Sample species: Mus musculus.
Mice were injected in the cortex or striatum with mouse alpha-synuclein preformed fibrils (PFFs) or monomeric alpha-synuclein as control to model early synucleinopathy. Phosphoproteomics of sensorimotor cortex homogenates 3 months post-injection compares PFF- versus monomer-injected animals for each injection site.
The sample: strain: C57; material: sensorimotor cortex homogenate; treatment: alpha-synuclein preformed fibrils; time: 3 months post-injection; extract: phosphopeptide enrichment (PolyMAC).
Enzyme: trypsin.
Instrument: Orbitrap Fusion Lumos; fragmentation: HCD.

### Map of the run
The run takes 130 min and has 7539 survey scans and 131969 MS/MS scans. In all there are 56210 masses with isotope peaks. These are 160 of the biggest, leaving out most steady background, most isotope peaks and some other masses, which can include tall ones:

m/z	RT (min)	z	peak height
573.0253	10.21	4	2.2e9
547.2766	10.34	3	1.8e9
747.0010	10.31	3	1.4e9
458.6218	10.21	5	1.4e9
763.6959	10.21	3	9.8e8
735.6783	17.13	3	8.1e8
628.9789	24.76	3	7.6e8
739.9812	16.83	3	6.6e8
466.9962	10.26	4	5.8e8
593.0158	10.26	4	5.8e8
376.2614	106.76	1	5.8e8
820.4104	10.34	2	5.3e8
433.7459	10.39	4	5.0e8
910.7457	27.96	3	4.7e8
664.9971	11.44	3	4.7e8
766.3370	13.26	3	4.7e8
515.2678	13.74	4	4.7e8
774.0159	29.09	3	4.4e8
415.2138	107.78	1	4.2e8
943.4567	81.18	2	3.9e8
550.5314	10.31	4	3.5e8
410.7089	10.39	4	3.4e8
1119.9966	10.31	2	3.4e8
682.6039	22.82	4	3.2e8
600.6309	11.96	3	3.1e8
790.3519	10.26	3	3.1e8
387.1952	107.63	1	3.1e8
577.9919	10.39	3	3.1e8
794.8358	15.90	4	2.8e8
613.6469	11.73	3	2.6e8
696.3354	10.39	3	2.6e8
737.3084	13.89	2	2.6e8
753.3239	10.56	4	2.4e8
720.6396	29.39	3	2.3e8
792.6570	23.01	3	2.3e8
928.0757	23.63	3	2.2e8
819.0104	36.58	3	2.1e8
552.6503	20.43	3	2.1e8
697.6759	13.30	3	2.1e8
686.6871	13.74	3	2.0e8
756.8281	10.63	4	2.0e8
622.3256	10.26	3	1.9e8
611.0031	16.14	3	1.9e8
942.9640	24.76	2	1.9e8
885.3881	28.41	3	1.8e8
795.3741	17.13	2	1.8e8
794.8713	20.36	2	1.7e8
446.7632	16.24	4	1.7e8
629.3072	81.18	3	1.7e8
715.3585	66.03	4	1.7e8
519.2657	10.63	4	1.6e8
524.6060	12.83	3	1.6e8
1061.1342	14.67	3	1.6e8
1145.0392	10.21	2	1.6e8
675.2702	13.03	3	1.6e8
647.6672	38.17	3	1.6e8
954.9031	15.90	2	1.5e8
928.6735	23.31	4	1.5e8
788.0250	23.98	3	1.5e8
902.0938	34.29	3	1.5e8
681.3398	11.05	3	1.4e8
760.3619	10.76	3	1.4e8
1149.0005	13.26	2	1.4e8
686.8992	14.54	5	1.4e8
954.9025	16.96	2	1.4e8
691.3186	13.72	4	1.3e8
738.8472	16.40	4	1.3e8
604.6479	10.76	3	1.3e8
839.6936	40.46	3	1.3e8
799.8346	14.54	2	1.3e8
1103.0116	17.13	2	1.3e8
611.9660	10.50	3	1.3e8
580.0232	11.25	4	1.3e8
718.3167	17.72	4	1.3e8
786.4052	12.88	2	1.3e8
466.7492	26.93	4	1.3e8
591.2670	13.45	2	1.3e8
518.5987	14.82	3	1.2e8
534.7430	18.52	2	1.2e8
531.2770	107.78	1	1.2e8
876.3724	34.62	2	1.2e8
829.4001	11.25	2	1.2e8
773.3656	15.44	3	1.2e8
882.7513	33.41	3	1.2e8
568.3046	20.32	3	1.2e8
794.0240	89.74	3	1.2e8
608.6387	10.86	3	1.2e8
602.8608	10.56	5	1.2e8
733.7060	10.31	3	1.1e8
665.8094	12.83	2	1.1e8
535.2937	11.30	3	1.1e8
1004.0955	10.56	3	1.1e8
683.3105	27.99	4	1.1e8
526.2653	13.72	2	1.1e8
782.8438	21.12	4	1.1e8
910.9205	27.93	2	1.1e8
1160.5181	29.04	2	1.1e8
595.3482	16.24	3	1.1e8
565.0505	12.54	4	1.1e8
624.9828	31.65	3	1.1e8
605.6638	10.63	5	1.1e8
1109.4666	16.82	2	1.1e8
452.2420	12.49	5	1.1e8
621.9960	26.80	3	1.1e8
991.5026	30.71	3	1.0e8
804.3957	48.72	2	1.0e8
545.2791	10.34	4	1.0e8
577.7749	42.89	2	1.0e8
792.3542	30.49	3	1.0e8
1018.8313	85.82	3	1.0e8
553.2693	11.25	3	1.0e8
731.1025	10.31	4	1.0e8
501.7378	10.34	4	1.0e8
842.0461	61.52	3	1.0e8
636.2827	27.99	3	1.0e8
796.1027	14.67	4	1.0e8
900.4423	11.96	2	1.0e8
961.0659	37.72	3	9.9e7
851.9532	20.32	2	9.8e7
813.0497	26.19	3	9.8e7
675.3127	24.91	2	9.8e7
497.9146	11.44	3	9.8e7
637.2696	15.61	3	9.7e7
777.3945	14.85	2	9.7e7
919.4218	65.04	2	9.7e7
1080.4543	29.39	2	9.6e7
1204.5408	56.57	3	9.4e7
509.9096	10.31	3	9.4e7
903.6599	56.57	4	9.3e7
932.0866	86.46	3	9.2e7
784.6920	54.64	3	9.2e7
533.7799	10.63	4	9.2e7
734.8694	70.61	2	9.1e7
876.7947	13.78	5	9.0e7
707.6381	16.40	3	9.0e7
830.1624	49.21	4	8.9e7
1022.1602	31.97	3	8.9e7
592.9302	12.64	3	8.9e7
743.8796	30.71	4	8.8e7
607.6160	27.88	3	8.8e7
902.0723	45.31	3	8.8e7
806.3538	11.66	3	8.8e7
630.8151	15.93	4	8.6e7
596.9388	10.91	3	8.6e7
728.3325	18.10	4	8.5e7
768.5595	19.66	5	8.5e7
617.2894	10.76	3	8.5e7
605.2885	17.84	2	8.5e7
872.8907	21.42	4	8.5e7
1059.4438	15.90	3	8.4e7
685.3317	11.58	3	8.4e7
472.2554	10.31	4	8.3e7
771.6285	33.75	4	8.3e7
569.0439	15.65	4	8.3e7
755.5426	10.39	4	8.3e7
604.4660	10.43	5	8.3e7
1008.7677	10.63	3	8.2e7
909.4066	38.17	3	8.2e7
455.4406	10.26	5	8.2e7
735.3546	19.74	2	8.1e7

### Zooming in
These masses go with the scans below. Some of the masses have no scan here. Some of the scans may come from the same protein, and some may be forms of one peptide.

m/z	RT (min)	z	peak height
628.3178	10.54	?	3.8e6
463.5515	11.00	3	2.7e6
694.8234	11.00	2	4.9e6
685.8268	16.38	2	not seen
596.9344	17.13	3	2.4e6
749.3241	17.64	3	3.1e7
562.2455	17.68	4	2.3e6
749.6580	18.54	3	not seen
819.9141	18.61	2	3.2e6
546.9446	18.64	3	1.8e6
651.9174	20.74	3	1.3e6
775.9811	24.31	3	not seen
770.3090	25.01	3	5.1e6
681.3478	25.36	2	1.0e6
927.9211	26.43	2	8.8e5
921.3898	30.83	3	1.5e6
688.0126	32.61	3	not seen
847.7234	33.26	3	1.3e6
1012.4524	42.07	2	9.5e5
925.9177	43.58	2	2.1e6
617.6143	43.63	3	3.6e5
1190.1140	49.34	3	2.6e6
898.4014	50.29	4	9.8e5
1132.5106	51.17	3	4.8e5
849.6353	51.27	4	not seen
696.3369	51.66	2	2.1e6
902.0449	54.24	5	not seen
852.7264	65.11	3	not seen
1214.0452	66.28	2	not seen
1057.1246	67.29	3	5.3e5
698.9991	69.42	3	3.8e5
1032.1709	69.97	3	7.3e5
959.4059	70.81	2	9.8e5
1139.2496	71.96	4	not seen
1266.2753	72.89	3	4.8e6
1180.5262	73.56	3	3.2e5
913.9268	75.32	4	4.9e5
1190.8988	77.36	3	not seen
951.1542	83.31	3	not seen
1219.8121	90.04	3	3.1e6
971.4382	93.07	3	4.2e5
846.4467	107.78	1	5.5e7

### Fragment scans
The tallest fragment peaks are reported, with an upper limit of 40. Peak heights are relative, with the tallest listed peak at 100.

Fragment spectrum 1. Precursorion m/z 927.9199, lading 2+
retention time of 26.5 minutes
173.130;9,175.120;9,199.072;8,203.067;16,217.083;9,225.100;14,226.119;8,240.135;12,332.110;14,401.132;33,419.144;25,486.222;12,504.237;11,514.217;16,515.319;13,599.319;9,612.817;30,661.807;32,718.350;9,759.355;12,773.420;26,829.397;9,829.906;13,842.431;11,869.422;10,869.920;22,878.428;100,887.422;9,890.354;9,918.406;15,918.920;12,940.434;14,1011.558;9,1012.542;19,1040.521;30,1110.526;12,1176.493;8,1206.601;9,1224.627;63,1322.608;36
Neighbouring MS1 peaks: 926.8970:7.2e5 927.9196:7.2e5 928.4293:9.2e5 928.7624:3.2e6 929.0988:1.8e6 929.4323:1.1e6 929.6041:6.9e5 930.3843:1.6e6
Peak identities: {"878.428": "parent-98^2", "1224.627": "y12-98", "1322.608": "y12", "401.132": "b4-18", "661.807": "y12^2", "612.817": "y12-98^2", "773.420": "y7", "419.144": "b4", "1012.542": "y10-98", "203.067": "b2", "514.217": "b5-18", "918.406": "parent-18^2", "332.110": "b3", "1110.526": "y10", "217.083": "internal ES", "718.350": "y13^2", "199.072": "internal ES-18"}
Possible peptides:
1. SDESLPDGLS[+79.9663]PKDSAQK via the M+1 peak, probability 90%

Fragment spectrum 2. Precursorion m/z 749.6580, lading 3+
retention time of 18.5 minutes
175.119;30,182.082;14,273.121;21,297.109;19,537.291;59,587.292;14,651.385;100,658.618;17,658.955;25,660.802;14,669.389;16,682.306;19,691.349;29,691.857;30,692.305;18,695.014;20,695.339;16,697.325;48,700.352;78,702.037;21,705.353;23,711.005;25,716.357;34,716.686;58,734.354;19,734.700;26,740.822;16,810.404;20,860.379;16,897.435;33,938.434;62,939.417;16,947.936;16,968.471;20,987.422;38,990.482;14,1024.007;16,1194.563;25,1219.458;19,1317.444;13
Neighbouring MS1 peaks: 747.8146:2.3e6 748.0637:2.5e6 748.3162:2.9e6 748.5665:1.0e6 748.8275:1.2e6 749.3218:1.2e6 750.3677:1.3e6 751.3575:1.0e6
Peak identities: {"938.434": "y17-98^2", "537.291": "y4", "697.325": "y5", "987.422": "y17^2", "897.435": "y7", "175.119": "y1", "1194.563": "y10", "273.121": "b4", "968.471": "y8", "810.404": "y6", "660.802": "y12-98^2"}
Possible peptides:
1. AGGSPASYHGS[+79.9663]PEASLC[+57.0215]PQHR via the M+1 peak, probability 80%
2. AGGSPAS[+79.9663]YHGSPEASLC[+57.0215]PQHR via the M+1 peak, probability 5%
The fragments leave the site open.

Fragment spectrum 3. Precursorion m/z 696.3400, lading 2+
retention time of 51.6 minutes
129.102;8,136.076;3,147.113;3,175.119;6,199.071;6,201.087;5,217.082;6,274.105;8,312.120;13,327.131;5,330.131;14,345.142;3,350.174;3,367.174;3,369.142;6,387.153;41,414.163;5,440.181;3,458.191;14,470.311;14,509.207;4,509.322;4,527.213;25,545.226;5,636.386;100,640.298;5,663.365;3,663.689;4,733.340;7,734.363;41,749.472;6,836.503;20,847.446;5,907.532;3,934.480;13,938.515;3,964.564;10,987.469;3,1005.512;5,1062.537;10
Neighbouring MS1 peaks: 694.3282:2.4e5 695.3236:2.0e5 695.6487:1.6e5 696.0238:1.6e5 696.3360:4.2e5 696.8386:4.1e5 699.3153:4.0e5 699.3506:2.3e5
Peak identities: {"636.386": "y6-98", "734.363": "y6", "387.153": "b4", "527.213": "b6-18", "836.503": "y8-98", "470.311": "y4", "330.131": "b3", "458.191": "b5", "312.120": "b3-18", "934.480": "y8", "964.564": "y10-98", "1062.537": "y10", "274.105": "internal SEG", "369.142": "b4-18", "749.472": "y7-98", "199.071": "internal SE-18", "217.082": "internal SE", "175.119": "y1", "847.446": "y7", "1005.512": "y9", "201.087": "b2", "545.226": "b6", "640.298": "b7-18", "345.142": "internal SEGA", "907.532": "y9-98", "440.181": "b5-18"}
Possible peptides:
1. [+42.0106]-ASEGASIPS[+79.9663]PVVR, probability 99%

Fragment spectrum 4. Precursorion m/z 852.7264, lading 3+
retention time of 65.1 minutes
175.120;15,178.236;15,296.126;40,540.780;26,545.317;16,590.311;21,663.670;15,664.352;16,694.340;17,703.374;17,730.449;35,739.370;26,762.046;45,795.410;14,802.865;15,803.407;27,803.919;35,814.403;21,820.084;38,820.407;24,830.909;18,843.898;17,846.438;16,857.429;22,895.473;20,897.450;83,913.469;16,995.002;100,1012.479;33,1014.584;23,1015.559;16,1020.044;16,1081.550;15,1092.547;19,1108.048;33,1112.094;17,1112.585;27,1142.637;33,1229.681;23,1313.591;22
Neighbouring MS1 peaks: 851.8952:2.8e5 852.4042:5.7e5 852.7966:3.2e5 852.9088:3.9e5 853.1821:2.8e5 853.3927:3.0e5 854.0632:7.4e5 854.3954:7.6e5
Peak identities: {"995.002": "y16^2", "897.450": "y7", "1108.048": "y18^2", "1012.479": "y8", "1313.591": "y10", "175.120": "y1"}
Possible peptides:
1. SSS[+79.9663]PEPVTHLKWDDPYYDIAR, probability 45%
2. S[+79.9663]SSPEPVTHLKWDDPYYDIAR, probability 30%
3. SS[+79.9663]SPEPVTHLKWDDPYYDIAR, probability 15%
The fragments leave the site open.

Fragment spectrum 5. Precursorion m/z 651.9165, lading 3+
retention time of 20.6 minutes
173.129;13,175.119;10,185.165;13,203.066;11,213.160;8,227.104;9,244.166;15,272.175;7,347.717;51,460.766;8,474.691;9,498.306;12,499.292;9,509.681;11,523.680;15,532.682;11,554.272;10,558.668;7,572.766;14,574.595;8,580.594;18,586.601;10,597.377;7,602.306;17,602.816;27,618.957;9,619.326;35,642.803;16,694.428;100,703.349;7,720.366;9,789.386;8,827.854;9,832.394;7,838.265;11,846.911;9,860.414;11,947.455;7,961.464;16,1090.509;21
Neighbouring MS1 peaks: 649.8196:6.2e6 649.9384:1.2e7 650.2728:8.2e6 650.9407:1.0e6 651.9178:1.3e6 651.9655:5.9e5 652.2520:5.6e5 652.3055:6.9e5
Peak identities: {"694.428": "y6", "347.717": "y6^2", "498.306": "y4", "203.066": "b2", "460.766": "y8^2", "597.377": "y5"}
Possible peptides:
1. SDDS[+79.9663]KS[+79.9663]SS[+79.9663]PEPVTHLK, probability 25%
2. SDDS[+79.9663]KSS[+79.9663]S[+79.9663]PEPVTHLK, probability 20%
3. SDDSKS[+79.9663]S[+79.9663]S[+79.9663]PEPVTHLK, probability 15%
4. SDDS[+79.9663]KS[+79.9663]S[+79.9663]SPEPVTHLK, probability 5%
5. something unlisted, probability 35%
The fragments leave the site open.

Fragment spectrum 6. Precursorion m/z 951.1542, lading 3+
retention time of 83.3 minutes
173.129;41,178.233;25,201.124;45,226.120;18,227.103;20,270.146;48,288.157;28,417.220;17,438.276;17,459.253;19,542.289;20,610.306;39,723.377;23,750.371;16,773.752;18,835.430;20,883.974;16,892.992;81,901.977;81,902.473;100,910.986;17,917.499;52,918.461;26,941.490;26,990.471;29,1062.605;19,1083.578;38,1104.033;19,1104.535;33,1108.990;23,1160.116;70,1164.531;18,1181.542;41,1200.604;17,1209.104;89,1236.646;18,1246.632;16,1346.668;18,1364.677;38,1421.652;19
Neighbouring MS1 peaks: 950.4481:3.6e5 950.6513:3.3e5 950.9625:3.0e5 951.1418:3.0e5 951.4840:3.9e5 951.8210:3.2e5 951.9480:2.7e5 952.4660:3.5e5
Peak identities: {"1209.104": "y23^2", "1160.116": "y23-98^2", "917.499": "y9", "270.146": "b3-18", "201.124": "b2", "1181.542": "y11", "173.129": "a2", "610.306": "y6", "1083.578": "y11-98", "1104.535": "y21^2 isotope", "990.471": "y19^2", "288.157": "b3", "941.490": "y19-98^2", "542.289": "y11-98^2", "459.253": "y9^2", "1104.033": "y21^2", "226.120": "internal QP", "1164.531": "y11-17", "1200.604": "y23-17^2", "417.220": "b4-18"}
Possible peptides:
1. SLSFPILNPALSQSSQPS[+79.9663]PPLPGSHGR, probability 90%

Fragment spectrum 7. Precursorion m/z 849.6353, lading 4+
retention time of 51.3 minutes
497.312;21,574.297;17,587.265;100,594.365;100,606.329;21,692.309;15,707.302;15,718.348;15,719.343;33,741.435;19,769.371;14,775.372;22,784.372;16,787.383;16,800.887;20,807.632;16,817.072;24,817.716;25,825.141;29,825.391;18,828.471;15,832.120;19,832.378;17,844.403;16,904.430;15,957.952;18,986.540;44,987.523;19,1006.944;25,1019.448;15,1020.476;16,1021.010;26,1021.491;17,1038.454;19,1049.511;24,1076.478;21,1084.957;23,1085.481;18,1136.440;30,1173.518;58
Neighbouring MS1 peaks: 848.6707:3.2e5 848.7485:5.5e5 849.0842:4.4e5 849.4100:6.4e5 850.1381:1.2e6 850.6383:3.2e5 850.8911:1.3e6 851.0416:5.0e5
Peak identities: {"587.265": "y13^2", "1173.518": "y13", "1136.440": "b10", "825.141": "parent-98^4", "1006.944": "b18^2", "775.372": "y9", "1076.478": "y12", "1038.454": "b10-98", "825.391": "parent-98^4 isotope", "957.952": "b18-98^2", "574.297": "y6", "718.348": "y8", "707.302": "b13-98^2", "904.430": "y10", "1019.448": "y11"}
Possible peptides:
1. RTSLDSGHS[+79.9663]DPPT[+79.9663]PPPPLPLPGDEGGSPASGSR, probability 25%
2. RTSLDS[+79.9663]GHSDPPT[+79.9663]PPPPLPLPGDEGGSPASGSR, probability 25%
3. RTS[+79.9663]LDSGHSDPPT[+79.9663]PPPPLPLPGDEGGSPASGSR, probability 25%
4. RT[+79.9663]SLDSGHSDPPT[+79.9663]PPPPLPLPGDEGGSPASGSR, probability 10%
5. something unlisted, probability 15%
The fragments leave the site open.

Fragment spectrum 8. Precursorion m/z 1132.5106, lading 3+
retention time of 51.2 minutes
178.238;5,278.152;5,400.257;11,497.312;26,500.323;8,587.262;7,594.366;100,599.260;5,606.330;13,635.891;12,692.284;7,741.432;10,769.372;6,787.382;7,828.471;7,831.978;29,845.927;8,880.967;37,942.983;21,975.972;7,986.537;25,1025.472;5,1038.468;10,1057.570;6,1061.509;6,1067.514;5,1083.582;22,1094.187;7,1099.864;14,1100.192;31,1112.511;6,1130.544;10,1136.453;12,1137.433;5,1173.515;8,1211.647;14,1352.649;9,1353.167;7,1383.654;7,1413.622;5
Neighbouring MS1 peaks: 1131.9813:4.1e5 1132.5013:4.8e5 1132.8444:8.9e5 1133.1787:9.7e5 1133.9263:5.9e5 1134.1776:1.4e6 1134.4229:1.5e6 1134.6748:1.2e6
Peak identities: {"594.366": "y6", "1100.192": "parent-98^3 isotope", "497.312": "y5", "986.537": "y10", "1211.647": "y13", "1099.864": "parent-98^3", "606.330": "y13^2", "400.257": "y4", "741.432": "y7", "828.471": "y8", "787.382": "b10", "975.972": "y24-98^2", "769.372": "b10-18", "1057.570": "y11", "1061.509": "y27-98^2"}
Possible peptides:
1. ASVGAMGGGVGASSSGGGPS[+79.9663]GSGGGGSGGPGAGTSFPPPGVK, probability 90%

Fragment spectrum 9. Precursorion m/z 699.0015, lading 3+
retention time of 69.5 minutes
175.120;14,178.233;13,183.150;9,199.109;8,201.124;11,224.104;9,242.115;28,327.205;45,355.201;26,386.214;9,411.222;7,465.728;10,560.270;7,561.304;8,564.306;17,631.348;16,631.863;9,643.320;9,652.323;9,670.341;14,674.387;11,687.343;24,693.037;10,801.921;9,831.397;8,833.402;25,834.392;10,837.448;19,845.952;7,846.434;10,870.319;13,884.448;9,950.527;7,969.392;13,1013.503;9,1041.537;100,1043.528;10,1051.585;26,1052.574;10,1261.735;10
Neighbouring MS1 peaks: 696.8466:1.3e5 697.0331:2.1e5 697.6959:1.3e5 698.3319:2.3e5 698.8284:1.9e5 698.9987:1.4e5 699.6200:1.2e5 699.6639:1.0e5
Peak identities: {"175.120": "y1", "969.392": "b9", "870.319": "b8", "1013.503": "y8", "386.214": "y3", "884.448": "y7", "643.320": "y5"}
Possible peptides:
1. RASS[+79.9663]EMGAVLEQLEQPNR, probability 50%
2. RAS[+79.9663]SEMGAVLEQLEQPNR, probability 40%
The fragments leave the site open.

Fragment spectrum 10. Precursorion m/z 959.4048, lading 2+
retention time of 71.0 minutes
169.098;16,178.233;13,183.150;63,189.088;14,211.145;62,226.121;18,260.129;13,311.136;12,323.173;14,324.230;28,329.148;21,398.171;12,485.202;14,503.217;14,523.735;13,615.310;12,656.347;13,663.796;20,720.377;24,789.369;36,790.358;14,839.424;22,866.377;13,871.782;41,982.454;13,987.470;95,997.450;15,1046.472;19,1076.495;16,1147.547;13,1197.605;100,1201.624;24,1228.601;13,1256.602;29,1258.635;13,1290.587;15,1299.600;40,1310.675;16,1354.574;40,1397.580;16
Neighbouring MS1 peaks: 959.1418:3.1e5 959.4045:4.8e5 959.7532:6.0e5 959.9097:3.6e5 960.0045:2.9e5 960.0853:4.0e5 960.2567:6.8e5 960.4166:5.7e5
Peak identities: {"1299.600": "y12-98", "329.148": "b4-18", "1076.495": "y9", "1397.580": "y12", "503.217": "b6-18", "260.129": "b3", "866.377": "y7"}
Possible peptides:
1. SATSSSPGS[+79.9663]PIHSLETS[+79.9663]L, probability 30%
2. SATSSSPGS[+79.9663]PIHSLET[+79.9663]SL, probability 20%
3. SATSSSPGS[+79.9663]PIHS[+79.9663]LETSL, probability 5%
4. SATSSSPGS[+79.9663]PLHS[+79.9663]LETSL, probability 5%
5. something unlisted, probability 40%

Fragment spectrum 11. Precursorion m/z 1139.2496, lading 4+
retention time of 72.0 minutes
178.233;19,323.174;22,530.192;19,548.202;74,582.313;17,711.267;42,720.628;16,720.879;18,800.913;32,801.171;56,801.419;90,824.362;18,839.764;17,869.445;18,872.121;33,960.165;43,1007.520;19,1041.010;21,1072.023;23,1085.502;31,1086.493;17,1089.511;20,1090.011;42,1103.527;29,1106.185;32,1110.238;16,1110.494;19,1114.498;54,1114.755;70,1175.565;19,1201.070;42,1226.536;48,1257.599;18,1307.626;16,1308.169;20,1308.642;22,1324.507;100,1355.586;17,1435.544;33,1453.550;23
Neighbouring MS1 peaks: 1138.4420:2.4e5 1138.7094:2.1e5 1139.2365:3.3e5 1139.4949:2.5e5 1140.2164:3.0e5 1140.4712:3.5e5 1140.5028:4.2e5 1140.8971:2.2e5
Peak identities: {"1114.755": "parent-98^4 isotope", "1114.498": "parent-98^4", "1201.070": "y21^2", "1453.550": "b13-98", "1072.023": "y19^2", "1007.520": "y18^2", "1257.599": "y22^2", "582.313": "y10^2"}
Possible peptides:
1. KAS[+79.9663]TS[+79.9663]LTDDEVEDEEETIEEEEAHEGLVDHHTELTNLAK via the M+1 peak, probability 15%
2. KAST[+79.9663]S[+79.9663]LTDDEVEDEEETIEEEEAHEGLVDHHTELTNLAK via the M+1 peak, probability 10%
3. KASTS[+79.9663]LT[+79.9663]DDEVEDEEETIEEEEAHEGLVDHHTELTNLAK via the M+1 peak, probability 10%
4. KAS[+79.9663]TSLT[+79.9663]DDEVEDEEETIEEEEAHEGLVDHHTELTNLAK via the M+1 peak, probability 5%
5. something unlisted, probability 60%
The fragments leave the site open.

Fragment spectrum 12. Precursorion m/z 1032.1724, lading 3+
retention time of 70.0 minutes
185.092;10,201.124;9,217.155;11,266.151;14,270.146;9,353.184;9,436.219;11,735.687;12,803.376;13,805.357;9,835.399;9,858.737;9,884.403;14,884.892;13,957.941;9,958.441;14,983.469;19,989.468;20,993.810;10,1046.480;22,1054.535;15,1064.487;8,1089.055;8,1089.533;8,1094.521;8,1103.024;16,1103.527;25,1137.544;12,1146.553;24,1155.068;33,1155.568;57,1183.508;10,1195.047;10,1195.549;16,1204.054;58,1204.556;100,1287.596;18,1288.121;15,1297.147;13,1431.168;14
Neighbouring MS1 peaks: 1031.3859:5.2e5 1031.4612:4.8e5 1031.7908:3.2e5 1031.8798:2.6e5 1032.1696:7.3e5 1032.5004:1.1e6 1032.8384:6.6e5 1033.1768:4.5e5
Peak identities: {"1204.556": "b21^2 isotope", "1204.054": "b21^2", "1155.568": "b21-98^2 isotope", "1155.068": "b21-98^2", "1103.527": "b9", "1146.553": "b20^2", "1046.480": "b18^2", "989.468": "b17^2", "1287.596": "b23-17^2", "1195.549": "b21-17^2", "1103.024": "b19^2", "1431.168": "b26-17^2", "1137.544": "b20-18^2", "217.155": "y2", "185.092": "internal PS", "1195.047": "b21-18^2", "805.357": "b13^2", "835.399": "b15-98^2", "201.124": "internal LS", "1094.521": "b19-17^2"}
Possible peptides:
1. RSSKDTQYHPT[+79.9663]DITGPLNLSDPSVSTVV, probability 60%
2. RSS[+79.9663]KDTQYHPTDITGPLNLSDPSVSTVV, probability 5%
3. RS[+79.9663]SKDTQYHPTDITGPLNLSDPSVSTVV, probability 5%
4. RSSKDTQYHPTDIT[+79.9663]GPLNLSDPSVSTVV, probability 5%
5. something unlisted, probability 25%
The fragments leave the site open.

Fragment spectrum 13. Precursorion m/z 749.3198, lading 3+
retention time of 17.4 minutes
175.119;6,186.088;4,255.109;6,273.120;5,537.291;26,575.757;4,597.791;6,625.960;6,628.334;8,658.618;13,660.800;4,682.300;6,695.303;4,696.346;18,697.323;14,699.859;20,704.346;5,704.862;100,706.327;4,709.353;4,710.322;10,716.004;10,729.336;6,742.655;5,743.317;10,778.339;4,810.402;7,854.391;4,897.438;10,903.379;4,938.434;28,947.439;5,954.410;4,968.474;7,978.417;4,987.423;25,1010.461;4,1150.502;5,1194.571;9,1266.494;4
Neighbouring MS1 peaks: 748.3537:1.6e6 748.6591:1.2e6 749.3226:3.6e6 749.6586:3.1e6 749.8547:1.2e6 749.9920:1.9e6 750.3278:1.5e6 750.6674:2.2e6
Peak identities: {"938.434": "y17-98^2", "537.291": "y4", "987.423": "y17^2", "697.323": "y5", "897.438": "y7", "743.317": "parent-18^3", "1194.571": "y10", "810.402": "y6", "968.474": "y8", "175.119": "y1", "255.109": "b4-18", "729.336": "y13-98^2", "597.791": "y10^2", "273.120": "b4", "854.391": "y15-98^2", "978.417": "y17-18^2", "903.379": "y15^2", "954.410": "b11-98", "1010.461": "y19-98^2", "186.088": "b3"}
Possible peptides:
1. AGGSPASYHGS[+79.9663]PEASLC[+57.0215]PQHR, probability 90%

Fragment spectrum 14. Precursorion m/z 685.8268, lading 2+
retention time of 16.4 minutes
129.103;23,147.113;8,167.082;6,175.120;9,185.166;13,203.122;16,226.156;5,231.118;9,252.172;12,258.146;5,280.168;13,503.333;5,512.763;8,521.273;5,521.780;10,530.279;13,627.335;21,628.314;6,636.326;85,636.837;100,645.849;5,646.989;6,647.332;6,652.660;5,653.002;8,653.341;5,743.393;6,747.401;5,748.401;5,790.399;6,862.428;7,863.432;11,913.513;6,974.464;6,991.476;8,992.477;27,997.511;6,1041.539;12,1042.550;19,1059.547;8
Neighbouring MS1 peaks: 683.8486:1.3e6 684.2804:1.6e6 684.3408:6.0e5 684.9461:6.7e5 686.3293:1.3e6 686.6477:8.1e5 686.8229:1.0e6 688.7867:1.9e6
Peak identities: {"636.837": "parent-98^2", "129.103": "y1-18", "1042.550": "y9-98", "203.122": "a2", "521.780": "y9-98^2", "231.118": "b2", "147.113": "y1", "743.393": "y6-98", "913.513": "y8-98", "997.511": "b9-98", "258.146": "y2-18"}
Possible peptides:
1. MVEAVDRT[+79.9663]IEK, probability 99%

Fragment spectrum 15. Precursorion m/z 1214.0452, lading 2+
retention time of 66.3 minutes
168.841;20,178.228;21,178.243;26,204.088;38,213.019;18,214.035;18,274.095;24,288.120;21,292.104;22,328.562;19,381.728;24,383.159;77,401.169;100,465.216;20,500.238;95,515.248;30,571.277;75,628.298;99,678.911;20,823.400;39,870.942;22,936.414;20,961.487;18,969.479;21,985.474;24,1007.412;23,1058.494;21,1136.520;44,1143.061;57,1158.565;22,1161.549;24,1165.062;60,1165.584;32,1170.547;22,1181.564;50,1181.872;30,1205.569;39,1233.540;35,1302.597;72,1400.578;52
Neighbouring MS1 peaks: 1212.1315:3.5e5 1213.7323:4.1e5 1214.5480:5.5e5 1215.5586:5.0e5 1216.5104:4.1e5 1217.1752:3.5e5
Peak identities: {"401.169": "b4", "628.298": "b7", "500.238": "b5", "383.159": "b4-18", "571.277": "b6", "1302.597": "y13-98", "1165.062": "parent-98^2", "1400.578": "y13", "1136.520": "y11", "823.400": "y8", "288.120": "internal ASE", "465.216": "y4"}
Possible peptides:
1. [+42.0106]-AASEVAGLGAGTPS[+79.9663]PSESSALC[+57.0215]ASK, probability 85%
2. something unlisted, probability 15%

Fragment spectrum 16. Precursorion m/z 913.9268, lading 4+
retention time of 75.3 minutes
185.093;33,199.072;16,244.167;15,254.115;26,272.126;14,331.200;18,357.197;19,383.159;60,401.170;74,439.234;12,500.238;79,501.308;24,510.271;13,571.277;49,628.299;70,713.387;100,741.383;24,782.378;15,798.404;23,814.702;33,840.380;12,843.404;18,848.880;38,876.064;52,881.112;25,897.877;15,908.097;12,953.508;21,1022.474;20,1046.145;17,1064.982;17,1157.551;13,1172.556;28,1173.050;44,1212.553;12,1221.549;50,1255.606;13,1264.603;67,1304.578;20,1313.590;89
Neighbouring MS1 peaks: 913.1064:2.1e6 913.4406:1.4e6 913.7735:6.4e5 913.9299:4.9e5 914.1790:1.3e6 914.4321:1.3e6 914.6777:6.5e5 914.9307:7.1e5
Peak identities: {"713.387": "y7", "1313.590": "y25^2", "500.238": "b5", "401.170": "b4", "628.299": "b7", "1264.603": "y25-98^2", "383.159": "b4-18", "876.064": "y25^3", "1221.549": "y23^2", "571.277": "b6", "1173.050": "y23-98^2 isotope", "185.093": "b2", "814.702": "y23^3", "1172.556": "y23-98^2", "254.115": "b3-18", "501.308": "y5", "741.383": "b8", "798.404": "b9", "1304.578": "y25-18^2", "357.197": "y7^2", "331.200": "y3", "1064.982": "y20^2", "244.167": "y2", "272.126": "b3", "1212.553": "y23-18^2"}
Possible peptides:
1. [+42.0106]-AASEVAGLGAGTPSPSESSALC[+57.0215]ASKSDES[+79.9663]LPDGLSPK, probability 25%
2. [+42.0106]-AASEVAGLGAGTPSPSESS[+79.9663]ALC[+57.0215]ASKSDESLPDGLSPK, probability 20%
3. [+42.0106]-AASEVAGLGAGTPSPSESSALC[+57.0215]ASKS[+79.9663]DESLPDGLSPK, probability 15%
4. [+42.0106]-AASEVAGLGAGTPSPSES[+79.9663]SALC[+57.0215]ASKSDESLPDGLSPK, probability 15%
5. something unlisted, probability 25%
The fragments leave the site open.

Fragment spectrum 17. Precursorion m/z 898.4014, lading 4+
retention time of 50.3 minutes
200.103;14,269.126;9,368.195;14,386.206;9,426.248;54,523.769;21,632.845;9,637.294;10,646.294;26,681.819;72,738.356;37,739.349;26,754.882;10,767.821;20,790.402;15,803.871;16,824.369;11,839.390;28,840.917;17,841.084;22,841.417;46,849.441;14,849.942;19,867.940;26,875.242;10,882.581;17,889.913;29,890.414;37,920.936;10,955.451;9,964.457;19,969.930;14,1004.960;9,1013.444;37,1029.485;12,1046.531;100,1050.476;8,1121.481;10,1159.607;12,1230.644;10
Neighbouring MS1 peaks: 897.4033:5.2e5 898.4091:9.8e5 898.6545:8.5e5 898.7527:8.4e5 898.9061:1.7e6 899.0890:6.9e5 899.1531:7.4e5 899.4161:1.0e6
Peak identities: {"1046.531": "y9", "426.248": "y4", "890.414": "y8", "1013.444": "y19^2", "889.913": "y17^2", "839.390": "y16^2", "739.349": "y14^2", "523.769": "y9^2", "964.457": "y19-98^2", "840.917": "y17-98^2", "803.871": "y15^2", "969.930": "y18^2", "368.195": "b4-18", "200.103": "b2", "1029.485": "y9-17", "754.882": "y15-98^2", "920.936": "y18-98^2", "1121.481": "y21^2", "269.126": "b3-18", "632.845": "y13-98^2", "386.206": "b4"}
Possible peptides:
1. AQSVLYQSDLDESESC[+57.0215]TAEDGATSRPLSS[+79.9663]PPGR, probability 65%
2. AQSVLYQSDLDESESC[+57.0215]TAEDGATSRPLS[+79.9663]SPPGR, probability 20%
The fragments leave the site open.

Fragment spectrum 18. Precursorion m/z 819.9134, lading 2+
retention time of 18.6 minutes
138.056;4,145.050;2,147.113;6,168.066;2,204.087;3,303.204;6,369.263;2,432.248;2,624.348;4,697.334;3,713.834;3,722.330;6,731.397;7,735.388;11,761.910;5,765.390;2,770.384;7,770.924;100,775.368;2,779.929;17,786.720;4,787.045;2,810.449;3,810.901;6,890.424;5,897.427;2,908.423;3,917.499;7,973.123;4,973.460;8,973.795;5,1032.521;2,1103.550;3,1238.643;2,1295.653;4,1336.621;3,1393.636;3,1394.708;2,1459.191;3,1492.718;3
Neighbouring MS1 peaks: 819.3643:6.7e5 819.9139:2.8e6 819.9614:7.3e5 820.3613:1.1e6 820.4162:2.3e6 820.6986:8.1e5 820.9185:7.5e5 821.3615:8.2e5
Peak identities: {"770.924": "parent-98^2", "917.499": "y9", "731.397": "y7", "770.384": "y14^2", "722.330": "b6", "303.204": "y3", "147.113": "y1", "810.901": "parent-18^2", "890.424": "b8-18", "624.348": "b6-98", "1295.653": "b13-98", "1492.718": "b14", "1103.550": "y11", "908.423": "b8", "1393.636": "b13", "810.449": "b8-98", "1336.621": "b12", "697.334": "b13^2", "713.834": "y13^2", "1238.643": "b12-98", "369.263": "b3", "432.248": "y4", "1394.708": "b14-98", "1032.521": "y10"}
Possible peptides:
1. VIRS[+79.9663]ADVSPTTEGVK, probability 99%

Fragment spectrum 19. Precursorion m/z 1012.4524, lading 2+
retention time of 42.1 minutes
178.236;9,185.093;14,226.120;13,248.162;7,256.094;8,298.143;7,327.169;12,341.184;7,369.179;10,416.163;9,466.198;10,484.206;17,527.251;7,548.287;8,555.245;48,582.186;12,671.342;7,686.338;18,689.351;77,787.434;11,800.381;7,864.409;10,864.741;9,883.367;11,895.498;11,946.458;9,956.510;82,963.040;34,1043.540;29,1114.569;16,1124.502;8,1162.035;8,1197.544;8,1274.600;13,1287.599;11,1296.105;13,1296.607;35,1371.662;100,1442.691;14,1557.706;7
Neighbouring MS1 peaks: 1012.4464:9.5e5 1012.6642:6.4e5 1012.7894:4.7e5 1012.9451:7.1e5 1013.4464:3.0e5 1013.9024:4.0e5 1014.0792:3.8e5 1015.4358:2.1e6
Peak identities: {"1371.662": "y13", "956.510": "y9", "689.351": "y6", "555.245": "b6-98", "1043.540": "y10", "686.338": "y13^2", "484.206": "b5-98", "1114.569": "y11", "1442.691": "y14", "185.093": "internal SP", "1274.600": "y12", "327.169": "internal PTQ", "582.186": "b5", "883.367": "b9-98", "369.179": "b4-98", "416.163": "internal PC[+57.0215]AS", "256.094": "b3-98", "671.342": "y6-18", "1557.706": "y15", "248.162": "y2"}
Possible peptides:
1. ADS[+79.9663]LDAPC[+57.0215]ASPGLPTQDTK, probability 90%

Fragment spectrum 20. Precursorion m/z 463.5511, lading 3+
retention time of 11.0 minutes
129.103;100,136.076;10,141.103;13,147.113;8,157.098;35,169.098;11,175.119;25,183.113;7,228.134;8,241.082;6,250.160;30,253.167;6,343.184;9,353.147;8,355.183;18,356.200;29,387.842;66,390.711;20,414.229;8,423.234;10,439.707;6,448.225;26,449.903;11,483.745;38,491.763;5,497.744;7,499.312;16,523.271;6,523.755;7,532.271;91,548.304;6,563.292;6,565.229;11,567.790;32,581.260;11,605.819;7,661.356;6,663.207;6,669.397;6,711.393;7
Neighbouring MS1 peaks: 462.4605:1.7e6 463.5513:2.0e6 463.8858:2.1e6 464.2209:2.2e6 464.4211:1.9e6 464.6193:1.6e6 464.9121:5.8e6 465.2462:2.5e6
Peak identities: {"129.103": "a2", "532.271": "y10-98^2", "387.842": "y10^3", "483.745": "y9-98^2", "157.098": "b2", "567.790": "y11-98^2", "250.160": "y4^2", "356.200": "y6^2", "448.225": "y8-98^2", "175.119": "y1", "390.711": "y7-98^2", "499.312": "y4", "141.103": "internal AP-28", "169.098": "internal AP", "581.260": "y10^2", "228.134": "b3", "711.393": "y6", "663.207": "internal PADS[+79.9663]PD"}
Possible peptides:
1. GVAPADS[+79.9663]PDAPRR, probability 99%

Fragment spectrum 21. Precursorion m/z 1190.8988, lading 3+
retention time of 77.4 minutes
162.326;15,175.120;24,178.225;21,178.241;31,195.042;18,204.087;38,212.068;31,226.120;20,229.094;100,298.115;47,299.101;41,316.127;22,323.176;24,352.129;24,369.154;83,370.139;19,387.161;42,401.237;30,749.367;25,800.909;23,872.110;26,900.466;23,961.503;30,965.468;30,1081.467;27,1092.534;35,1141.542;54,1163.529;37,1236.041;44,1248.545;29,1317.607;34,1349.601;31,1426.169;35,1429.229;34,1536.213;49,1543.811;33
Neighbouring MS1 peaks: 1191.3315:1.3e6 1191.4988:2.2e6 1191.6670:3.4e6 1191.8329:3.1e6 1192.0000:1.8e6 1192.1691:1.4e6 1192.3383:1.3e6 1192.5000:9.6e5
Peak identities: {"229.094": "b2", "369.154": "b4-18", "298.115": "b3-18", "1236.041": "y24^2", "387.161": "b4", "299.101": "b3-17", "1163.529": "y10", "1426.169": "y28-17^2", "1317.607": "y12", "1429.229": "y29-98^2", "1349.601": "y26^2", "212.068": "b2-17", "316.127": "b3", "370.139": "b4-17"}
Possible peptides:
1. NNSAIDSGINLTTDTSKSATSSSPGS[+79.9663]PIHSLETSL via the M+1 peak, probability 25%
2. NNSAIDSGINLTTDTSKSATSSSPGSPIHSLET[+79.9663]SL via the M+1 peak, probability 10%
3. NNSAIDSGINLTTDTSKSATSSSPGSPIHS[+79.9663]LETSL via the M+1 peak, probability 10%
4. NNSAIDSGINLTTDTSKSATSSSPGSPIHSLETS[+79.9663]L via the M+1 peak, probability 10%
5. something unlisted, probability 45%
The fragments leave the site open.

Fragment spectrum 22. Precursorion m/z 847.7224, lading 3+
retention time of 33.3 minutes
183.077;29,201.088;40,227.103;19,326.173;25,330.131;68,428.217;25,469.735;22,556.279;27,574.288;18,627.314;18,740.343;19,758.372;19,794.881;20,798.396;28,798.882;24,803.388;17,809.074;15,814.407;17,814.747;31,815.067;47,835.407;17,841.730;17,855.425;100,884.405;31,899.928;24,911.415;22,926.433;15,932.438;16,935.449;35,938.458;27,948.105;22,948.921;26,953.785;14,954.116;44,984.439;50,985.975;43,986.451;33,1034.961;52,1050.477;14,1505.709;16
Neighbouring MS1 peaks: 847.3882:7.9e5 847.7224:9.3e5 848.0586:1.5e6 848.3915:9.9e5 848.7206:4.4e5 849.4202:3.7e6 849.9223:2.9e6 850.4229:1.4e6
Peak identities: {"855.425": "y8", "1034.961": "y19^2", "984.439": "y18^2", "815.067": "parent-98^3", "985.975": "y19-98^2", "201.088": "internal AE", "935.449": "y18-98^2", "884.405": "y16^2", "183.077": "internal AE-18", "938.458": "y9-98", "556.279": "b5-18", "948.921": "y17^2", "326.173": "b3", "428.217": "y8^2", "899.928": "y17-98^2", "469.735": "y9-98^2", "794.881": "b15-98^2", "758.372": "y7", "627.314": "b6-18", "574.288": "b5", "835.407": "y16-98^2", "1505.709": "b14"}
Possible peptides:
1. [-17.0265]-QLTFTAEDSGKESKT[+79.9663]PPAEGQEK, probability 80%
2. [-17.0265]-QLTFTAEDSGKES[+79.9663]KTPPAEGQEK, probability 5%
3. something unlisted, probability 15%
The fragments leave the site open.

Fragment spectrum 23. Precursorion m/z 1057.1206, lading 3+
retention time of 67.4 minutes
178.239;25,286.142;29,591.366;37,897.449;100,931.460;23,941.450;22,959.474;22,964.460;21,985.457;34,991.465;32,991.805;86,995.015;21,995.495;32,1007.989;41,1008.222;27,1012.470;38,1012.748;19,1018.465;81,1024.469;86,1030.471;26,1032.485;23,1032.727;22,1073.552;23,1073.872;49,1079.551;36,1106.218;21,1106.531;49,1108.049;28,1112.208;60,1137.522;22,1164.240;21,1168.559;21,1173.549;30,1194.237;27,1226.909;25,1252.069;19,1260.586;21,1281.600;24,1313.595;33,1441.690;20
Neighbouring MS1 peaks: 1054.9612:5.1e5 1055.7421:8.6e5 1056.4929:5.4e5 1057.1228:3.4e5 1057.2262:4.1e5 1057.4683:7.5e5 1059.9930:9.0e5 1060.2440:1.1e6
Peak identities: {"897.449": "y7", "1012.470": "y8", "1313.595": "y10", "1108.049": "y18^2", "995.015": "y16^2", "1441.690": "y11"}
Possible peptides:
1. S[+79.9663]DDSKSSS[+79.9663]PEPVTHLKWDDPYYDIAR via the M+1 peak, probability 20%
2. SDDS[+79.9663]KSSS[+79.9663]PEPVTHLKWDDPYYDIAR via the M+1 peak, probability 5%
3. S[+79.9663]DDSKS[+79.9663]SSPEPVTHLKWDDPYYDIAR via the M+1 peak, probability 5%
4. S[+79.9663]DDS[+79.9663]KSSSPEPVTHLKWDDPYYDIAR via the M+1 peak, probability 5%
5. something unlisted, probability 65%
The fragments leave the site open.

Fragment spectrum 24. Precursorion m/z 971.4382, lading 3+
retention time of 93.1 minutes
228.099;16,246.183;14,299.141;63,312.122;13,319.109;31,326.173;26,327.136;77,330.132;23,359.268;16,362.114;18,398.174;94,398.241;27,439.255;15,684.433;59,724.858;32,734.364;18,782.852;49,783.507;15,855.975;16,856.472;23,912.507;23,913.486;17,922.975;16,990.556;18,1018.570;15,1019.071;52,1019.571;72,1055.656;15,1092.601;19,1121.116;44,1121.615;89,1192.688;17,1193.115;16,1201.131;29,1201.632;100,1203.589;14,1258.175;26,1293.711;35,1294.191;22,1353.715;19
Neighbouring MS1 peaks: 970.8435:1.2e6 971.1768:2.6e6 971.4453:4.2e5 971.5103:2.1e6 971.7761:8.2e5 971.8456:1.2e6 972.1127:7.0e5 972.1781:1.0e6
Peak identities: {"782.852": "y14^2", "319.109": "b3", "398.241": "y4", "1203.589": "y11"}
Possible peptides:
1. SC[+57.0215]AWPTSNFSPLPPS[+79.9663]PPIMISS[+79.9663]PPGK, probability 30%
2. SC[+57.0215]AWPTSNFSPLPPS[+79.9663]PPIMIS[+79.9663]SPPGK, probability 20%
3. SC[+57.0215]AWPTSNFSPLPPSPPIMIS[+79.9663]S[+79.9663]PPGK, probability 10%
4. something unlisted, probability 40%
The fragments leave the site open.

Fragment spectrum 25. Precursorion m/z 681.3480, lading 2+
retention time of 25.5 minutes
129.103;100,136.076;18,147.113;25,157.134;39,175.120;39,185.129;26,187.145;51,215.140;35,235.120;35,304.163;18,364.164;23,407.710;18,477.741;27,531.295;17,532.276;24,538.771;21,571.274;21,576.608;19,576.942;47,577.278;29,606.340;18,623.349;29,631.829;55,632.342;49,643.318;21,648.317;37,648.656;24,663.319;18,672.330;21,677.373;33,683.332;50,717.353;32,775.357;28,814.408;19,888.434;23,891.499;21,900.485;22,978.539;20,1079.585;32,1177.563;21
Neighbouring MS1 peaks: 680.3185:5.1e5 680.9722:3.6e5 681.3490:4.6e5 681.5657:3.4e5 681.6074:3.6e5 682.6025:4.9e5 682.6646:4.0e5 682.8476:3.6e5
Peak identities: {"157.134": "a2", "175.120": "y1", "677.373": "y6-98", "1079.585": "y10-98", "775.357": "y6", "185.129": "b2", "888.434": "y7", "538.771": "y9^2", "891.499": "y8-98", "672.330": "parent-18^2", "1177.563": "y10", "978.539": "y9-98", "606.340": "y5-98"}
Possible peptides:
1. AITSTLAS[+79.9663]SFKR, probability 50%
2. AITSTLASS[+79.9663]FKR, probability 50%
The fragments leave the site open.

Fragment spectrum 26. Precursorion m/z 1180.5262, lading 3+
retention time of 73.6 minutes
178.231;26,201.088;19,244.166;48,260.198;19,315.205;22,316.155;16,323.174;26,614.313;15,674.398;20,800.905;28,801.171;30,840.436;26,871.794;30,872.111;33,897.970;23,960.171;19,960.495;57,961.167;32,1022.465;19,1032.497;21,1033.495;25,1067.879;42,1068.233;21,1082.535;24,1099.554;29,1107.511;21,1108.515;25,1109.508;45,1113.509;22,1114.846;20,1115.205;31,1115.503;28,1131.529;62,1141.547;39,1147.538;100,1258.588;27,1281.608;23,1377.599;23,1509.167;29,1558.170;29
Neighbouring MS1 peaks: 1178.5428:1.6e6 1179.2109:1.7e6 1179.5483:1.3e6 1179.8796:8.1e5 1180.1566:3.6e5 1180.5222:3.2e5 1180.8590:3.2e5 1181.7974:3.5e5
Peak identities: no assignments
Possible peptides: not identified

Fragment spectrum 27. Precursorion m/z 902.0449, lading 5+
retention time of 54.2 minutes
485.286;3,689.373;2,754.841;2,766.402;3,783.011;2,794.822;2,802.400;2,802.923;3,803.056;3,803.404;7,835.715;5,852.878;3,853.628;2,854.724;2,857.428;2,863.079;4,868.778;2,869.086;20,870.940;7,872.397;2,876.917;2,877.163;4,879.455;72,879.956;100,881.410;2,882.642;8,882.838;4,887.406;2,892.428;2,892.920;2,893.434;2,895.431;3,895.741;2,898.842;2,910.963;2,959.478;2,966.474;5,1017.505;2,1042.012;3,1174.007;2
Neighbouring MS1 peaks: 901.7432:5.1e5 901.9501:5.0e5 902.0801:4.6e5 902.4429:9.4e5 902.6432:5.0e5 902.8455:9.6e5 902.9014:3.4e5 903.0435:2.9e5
Peak identities: no assignments
Possible peptides:
1. QQQQQQQQQQQQQQTSQVQVPQLQSQAQS[+79.9663]PAQIKAVS[+79.9663]K via the M+2 peak, probability 15%
2. QQQQQQQQQQQQQQTS[+79.9663]QVQVPQLQSQAQS[+79.9663]PAQIKAVSK via the M+2 peak, probability 15%
3. QQQQQQQQQQQQQQTSQVQVPQLQS[+79.9663]QAQS[+79.9663]PAQIKAVSK via the M+2 peak, probability 10%
4. QQQQQQQQQQQQQQT[+79.9663]SQVQVPQLQSQAQS[+79.9663]PAQIKAVSK via the M+2 peak, probability 5%
5. something unlisted, probability 55%
The fragments leave the site open.

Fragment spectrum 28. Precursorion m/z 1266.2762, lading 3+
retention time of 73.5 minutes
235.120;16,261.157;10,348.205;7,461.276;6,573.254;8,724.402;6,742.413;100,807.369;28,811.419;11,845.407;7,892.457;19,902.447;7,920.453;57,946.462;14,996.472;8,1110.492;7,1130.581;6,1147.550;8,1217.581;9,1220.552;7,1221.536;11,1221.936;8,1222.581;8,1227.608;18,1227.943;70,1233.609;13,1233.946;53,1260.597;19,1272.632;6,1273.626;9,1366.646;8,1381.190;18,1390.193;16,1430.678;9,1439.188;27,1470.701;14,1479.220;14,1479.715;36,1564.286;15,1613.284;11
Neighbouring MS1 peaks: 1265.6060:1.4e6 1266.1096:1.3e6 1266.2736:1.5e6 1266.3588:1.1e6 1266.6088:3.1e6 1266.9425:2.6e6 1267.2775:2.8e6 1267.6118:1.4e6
Peak identities: {"742.413": "y7", "920.453": "b8", "1233.946": "parent-98^3 isotope", "1479.715": "y13", "807.369": "b7", "1439.188": "y26^2", "1260.597": "parent-17^3", "892.457": "a8", "235.120": "internal PH", "1390.193": "y26-98^2", "1479.220": "b27-98^2", "1233.609": "parent-98^3", "1221.536": "y11-17", "261.157": "y2", "1430.678": "y26-17^2", "573.254": "b5", "1366.646": "y12", "902.447": "b8-18", "1110.492": "y10", "845.407": "b15^2", "348.205": "internal PHI", "1220.552": "y11-18", "461.276": "y4", "1130.581": "b10", "724.402": "y7-18"}
Possible peptides:
1. IEDSQPHIPLIDDTDLEEDAALKQNSS[+79.9663]PPSSLNK, probability 80%
2. IEDSQPHIPLIDDTDLEEDAALKQNS[+79.9663]SPPSSLNK, probability 5%
The fragments leave the site open.

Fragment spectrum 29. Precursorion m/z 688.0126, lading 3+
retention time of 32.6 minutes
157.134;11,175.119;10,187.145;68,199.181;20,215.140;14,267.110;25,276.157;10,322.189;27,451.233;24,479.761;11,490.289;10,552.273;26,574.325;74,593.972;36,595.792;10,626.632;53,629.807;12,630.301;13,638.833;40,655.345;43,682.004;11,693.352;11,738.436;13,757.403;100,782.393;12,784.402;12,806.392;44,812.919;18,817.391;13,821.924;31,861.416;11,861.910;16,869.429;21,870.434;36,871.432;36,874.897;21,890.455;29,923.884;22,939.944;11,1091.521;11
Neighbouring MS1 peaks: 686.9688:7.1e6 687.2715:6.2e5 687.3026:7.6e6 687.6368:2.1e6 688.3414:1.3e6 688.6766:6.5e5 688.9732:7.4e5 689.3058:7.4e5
Peak identities: {"757.403": "y13-98^2", "574.325": "y9^2", "626.632": "y15^3", "806.392": "y13^2", "655.345": "parent-98^3", "821.924": "y14-98^2", "890.455": "y15-98^2", "322.189": "b3", "267.110": "internal HE", "451.233": "b4", "861.910": "y14-18^2", "817.391": "b8-98", "682.004": "parent-18^3", "157.134": "a2"}
Possible peptides:
1. AIHEPAES[+79.9663]PREFFRPAK, probability 90%

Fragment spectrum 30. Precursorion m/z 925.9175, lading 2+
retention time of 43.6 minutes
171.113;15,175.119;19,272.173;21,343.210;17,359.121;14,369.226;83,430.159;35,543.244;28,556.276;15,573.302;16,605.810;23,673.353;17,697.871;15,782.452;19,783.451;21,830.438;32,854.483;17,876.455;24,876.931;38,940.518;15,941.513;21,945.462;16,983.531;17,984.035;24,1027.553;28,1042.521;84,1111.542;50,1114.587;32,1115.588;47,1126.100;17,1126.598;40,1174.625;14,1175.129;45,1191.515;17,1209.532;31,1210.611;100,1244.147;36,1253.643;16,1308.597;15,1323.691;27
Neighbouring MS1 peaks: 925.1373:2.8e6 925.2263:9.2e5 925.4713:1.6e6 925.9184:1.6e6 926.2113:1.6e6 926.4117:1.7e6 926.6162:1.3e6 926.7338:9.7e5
Peak identities: {"1210.611": "y12-98", "1042.521": "y10", "1111.542": "y11-98", "876.931": "parent-98^2", "430.159": "b5", "830.438": "y8", "1209.532": "y11", "543.244": "b6", "1323.691": "y13-98", "605.810": "y12-98^2", "272.173": "y2", "175.119": "y1", "1191.515": "y11-18", "343.210": "y3", "573.302": "y5", "945.462": "y9", "1308.597": "y12", "556.276": "y5-17", "697.871": "y14-98^2", "359.121": "b4"}
Possible peptides:
1. DGGEALVS[+79.9663]PDGTVTEAPR, probability 99%

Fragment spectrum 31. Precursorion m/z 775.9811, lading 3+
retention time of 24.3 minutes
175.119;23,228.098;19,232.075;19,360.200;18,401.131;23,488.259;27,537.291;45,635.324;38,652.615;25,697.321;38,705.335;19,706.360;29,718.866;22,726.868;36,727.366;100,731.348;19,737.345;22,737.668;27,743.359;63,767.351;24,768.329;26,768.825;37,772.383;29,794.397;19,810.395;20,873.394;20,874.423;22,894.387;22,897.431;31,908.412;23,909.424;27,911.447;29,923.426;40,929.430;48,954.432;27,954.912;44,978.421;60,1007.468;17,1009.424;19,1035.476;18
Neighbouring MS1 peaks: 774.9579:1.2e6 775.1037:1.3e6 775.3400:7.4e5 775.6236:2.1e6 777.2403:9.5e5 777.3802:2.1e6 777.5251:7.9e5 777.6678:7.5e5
Peak identities: {"978.421": "y17-98^2", "537.291": "y4", "697.321": "y5", "897.431": "y7", "175.119": "y1"}
Possible peptides:
1. AGGSPAS[+79.9663]YHGS[+79.9663]PEASLC[+57.0215]PQHR, probability 40%
2. AGGSPASY[+79.9663]HGS[+79.9663]PEASLC[+57.0215]PQHR, probability 15%
3. AGGS[+79.9663]PASYHGS[+79.9663]PEASLC[+57.0215]PQHR, probability 10%
4. AGGSPAS[+79.9663]Y[+79.9663]HGSPEASLC[+57.0215]PQHR, probability 5%
5. something unlisted, probability 30%
The fragments leave the site open.

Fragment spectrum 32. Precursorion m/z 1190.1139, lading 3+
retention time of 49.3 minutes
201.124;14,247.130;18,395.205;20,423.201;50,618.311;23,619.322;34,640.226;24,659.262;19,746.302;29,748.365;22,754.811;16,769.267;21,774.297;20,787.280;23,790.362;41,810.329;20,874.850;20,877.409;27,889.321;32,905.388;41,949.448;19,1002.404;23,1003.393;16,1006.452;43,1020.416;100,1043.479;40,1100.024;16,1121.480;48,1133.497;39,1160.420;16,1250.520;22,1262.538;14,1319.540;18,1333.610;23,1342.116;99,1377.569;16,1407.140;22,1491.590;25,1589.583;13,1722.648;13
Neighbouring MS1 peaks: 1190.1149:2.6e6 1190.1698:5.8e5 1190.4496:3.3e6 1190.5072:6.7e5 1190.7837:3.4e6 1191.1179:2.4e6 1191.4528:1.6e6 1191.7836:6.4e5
Peak identities: {"1020.416": "y9", "423.201": "b4", "1121.480": "b10", "1006.452": "b9", "790.362": "y7", "905.388": "y8", "1133.497": "y10", "619.322": "b6", "746.302": "b14-98^2", "877.409": "b8", "1491.590": "b14-98", "1002.404": "y9-18", "618.311": "y5", "748.365": "b7", "1250.520": "b11", "810.329": "b15-98^2", "395.205": "a4", "874.850": "b16-98^2", "247.130": "y2", "1319.540": "b12-98", "1377.569": "y12", "1003.393": "y9-17", "201.124": "a2", "1262.538": "y11", "1589.583": "b14", "1722.648": "y15"}
Possible peptides:
1. DLGHPVEEEDES[+79.9663]GDQEDDDDEIDDGDKDQDI, probability 99%

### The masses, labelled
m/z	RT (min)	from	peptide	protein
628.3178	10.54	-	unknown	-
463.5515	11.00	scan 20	GVAPADS[+79.9663]PDAPRR	Ankib1
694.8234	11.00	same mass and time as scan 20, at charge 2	GVAPADS[+79.9663]PDAPRR	Ankib1
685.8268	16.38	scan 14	MVEAVDRT[+79.9663]IEK	Znf365
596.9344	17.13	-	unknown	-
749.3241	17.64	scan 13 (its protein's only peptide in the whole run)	AGGSPASYHGS[+79.9663]PEASLC[+57.0215]PQHR	Epn2 (rests on one peptide)
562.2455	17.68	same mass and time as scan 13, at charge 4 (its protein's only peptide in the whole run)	AGGSPASYHGS[+79.9663]PEASLC[+57.0215]PQHR	Epn2 (rests on one peptide)
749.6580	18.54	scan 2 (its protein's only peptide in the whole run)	AGGSPASYHGS[+79.9663]PEASLC[+57.0215]PQHR via the M+1 peak (site uncertain)	Epn2 (rests on one peptide)
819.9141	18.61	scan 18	VIRS[+79.9663]ADVSPTTEGVK	Trim2
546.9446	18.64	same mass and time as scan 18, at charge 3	VIRS[+79.9663]ADVSPTTEGVK	Trim2
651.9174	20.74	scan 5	SDDS[+79.9663]KS[+79.9663]SS[+79.9663]PEPVTHLK (only a guess)	Arhgap1, if the peptide is right
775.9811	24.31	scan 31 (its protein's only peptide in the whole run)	AGGSPAS[+79.9663]YHGS[+79.9663]PEASLC[+57.0215]PQHR (only a guess)	Epn2, if the peptide is right (rests on one peptide)
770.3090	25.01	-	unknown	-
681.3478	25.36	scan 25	AITSTLAS[+79.9663]SFKR (site uncertain)	Grin1
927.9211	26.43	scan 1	SDESLPDGLS[+79.9663]PKDSAQK via the M+1 peak	Rnf214
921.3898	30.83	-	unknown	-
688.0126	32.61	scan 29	AIHEPAES[+79.9663]PREFFRPAK	Znf365
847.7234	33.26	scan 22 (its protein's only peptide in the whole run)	[-17.0265]-QLTFTAEDSGKESKT[+79.9663]PPAEGQEK (site uncertain)	Tsnax (rests on one peptide)
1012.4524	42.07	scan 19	ADS[+79.9663]LDAPC[+57.0215]ASPGLPTQDTK	Znf365
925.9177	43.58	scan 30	DGGEALVS[+79.9663]PDGTVTEAPR	Ahcyl2
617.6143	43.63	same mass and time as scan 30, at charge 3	DGGEALVS[+79.9663]PDGTVTEAPR	Ahcyl2
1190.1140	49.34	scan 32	DLGHPVEEEDES[+79.9663]GDQEDDDDEIDDGDKDQDI	Uso1
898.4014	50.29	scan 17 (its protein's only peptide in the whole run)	AQSVLYQSDLDESESC[+57.0215]TAEDGATSRPLSS[+79.9663]PPGR (site uncertain)	Adgrl1 (rests on one peptide)
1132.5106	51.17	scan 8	ASVGAMGGGVGASSSGGGPS[+79.9663]GSGGGGSGGPGAGTSFPPPGVK	-
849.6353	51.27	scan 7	RTSLDSGHS[+79.9663]DPPT[+79.9663]PPPPLPLPGDEGGSPASGSR (site uncertain)	Jph4
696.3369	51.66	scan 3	[+42.0106]-ASEGASIPS[+79.9663]PVVR	Trim2
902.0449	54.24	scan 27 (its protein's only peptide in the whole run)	QQQQQQQQQQQQQQTSQVQVPQLQSQAQS[+79.9663]PAQIKAVS[+79.9663]K via the M+2 peak (only a guess)	Ep400, if the peptide is right (rests on one peptide)
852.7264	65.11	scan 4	SSS[+79.9663]PEPVTHLKWDDPYYDIAR (site uncertain)	Arhgap1
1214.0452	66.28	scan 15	[+42.0106]-AASEVAGLGAGTPS[+79.9663]PSESSALC[+57.0215]ASK	Rnf214
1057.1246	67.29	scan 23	S[+79.9663]DDSKSSS[+79.9663]PEPVTHLKWDDPYYDIAR via the M+1 peak (only a guess)	Arhgap1, if the peptide is right
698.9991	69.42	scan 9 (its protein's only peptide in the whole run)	RASS[+79.9663]EMGAVLEQLEQPNR (site uncertain)	Pcdh17 (rests on one peptide)
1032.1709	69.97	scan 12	RSSKDTQYHPT[+79.9663]DITGPLNLSDPSVSTVV (uncertain)	Grin1, if the peptide is right
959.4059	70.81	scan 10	SATSSSPGS[+79.9663]PIHSLETS[+79.9663]L (only a guess)	Atp2b2 (or a close relative), if the peptide is right
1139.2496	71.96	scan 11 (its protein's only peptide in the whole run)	KAS[+79.9663]TS[+79.9663]LTDDEVEDEEETIEEEEAHEGLVDHHTELTNLAK via the M+1 peak (only a guess)	Ep400, if the peptide is right (rests on one peptide)
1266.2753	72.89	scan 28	IEDSQPHIPLIDDTDLEEDAALKQNSS[+79.9663]PPSSLNK (site uncertain)	Atp2b2
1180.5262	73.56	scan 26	unknown	-
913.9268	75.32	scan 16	[+42.0106]-AASEVAGLGAGTPSPSESSALC[+57.0215]ASKSDES[+79.9663]LPDGLSPK (only a guess)	Rnf214, if the peptide is right
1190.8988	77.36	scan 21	NNSAIDSGINLTTDTSKSATSSSPGS[+79.9663]PIHSLETSL via the M+1 peak (only a guess)	Atp2b2, if the peptide is right
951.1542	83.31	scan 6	SLSFPILNPALSQSSQPS[+79.9663]PPLPGSHGR	Rnf214
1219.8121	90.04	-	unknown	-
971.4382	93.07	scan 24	SC[+57.0215]AWPTSNFSPLPPS[+79.9663]PPIMISS[+79.9663]PPGK (only a guess)	Enah, if the peptide is right
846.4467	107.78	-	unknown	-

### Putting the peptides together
- Scans 1, 6 and 15: 3 peptides of RING finger protein 214 (Rnf214, Q8BFU3). These scans cover residues 2-43 and 483-509 of its 668 residues. Scan 16 may belong here too.
- Scans 3 and 18: 2 peptides of Tripartite motif-containing protein 2 (Trim2, Q9ESN6). These scans cover residues 2-14 and 421-435 of its 744 residues.
- Scans 14, 19 and 29: 3 peptides of Protein ZNF365 (Znf365, Q8BG89). These scans cover residues 137-155, 169-179 and 363-379 of its 408 residues.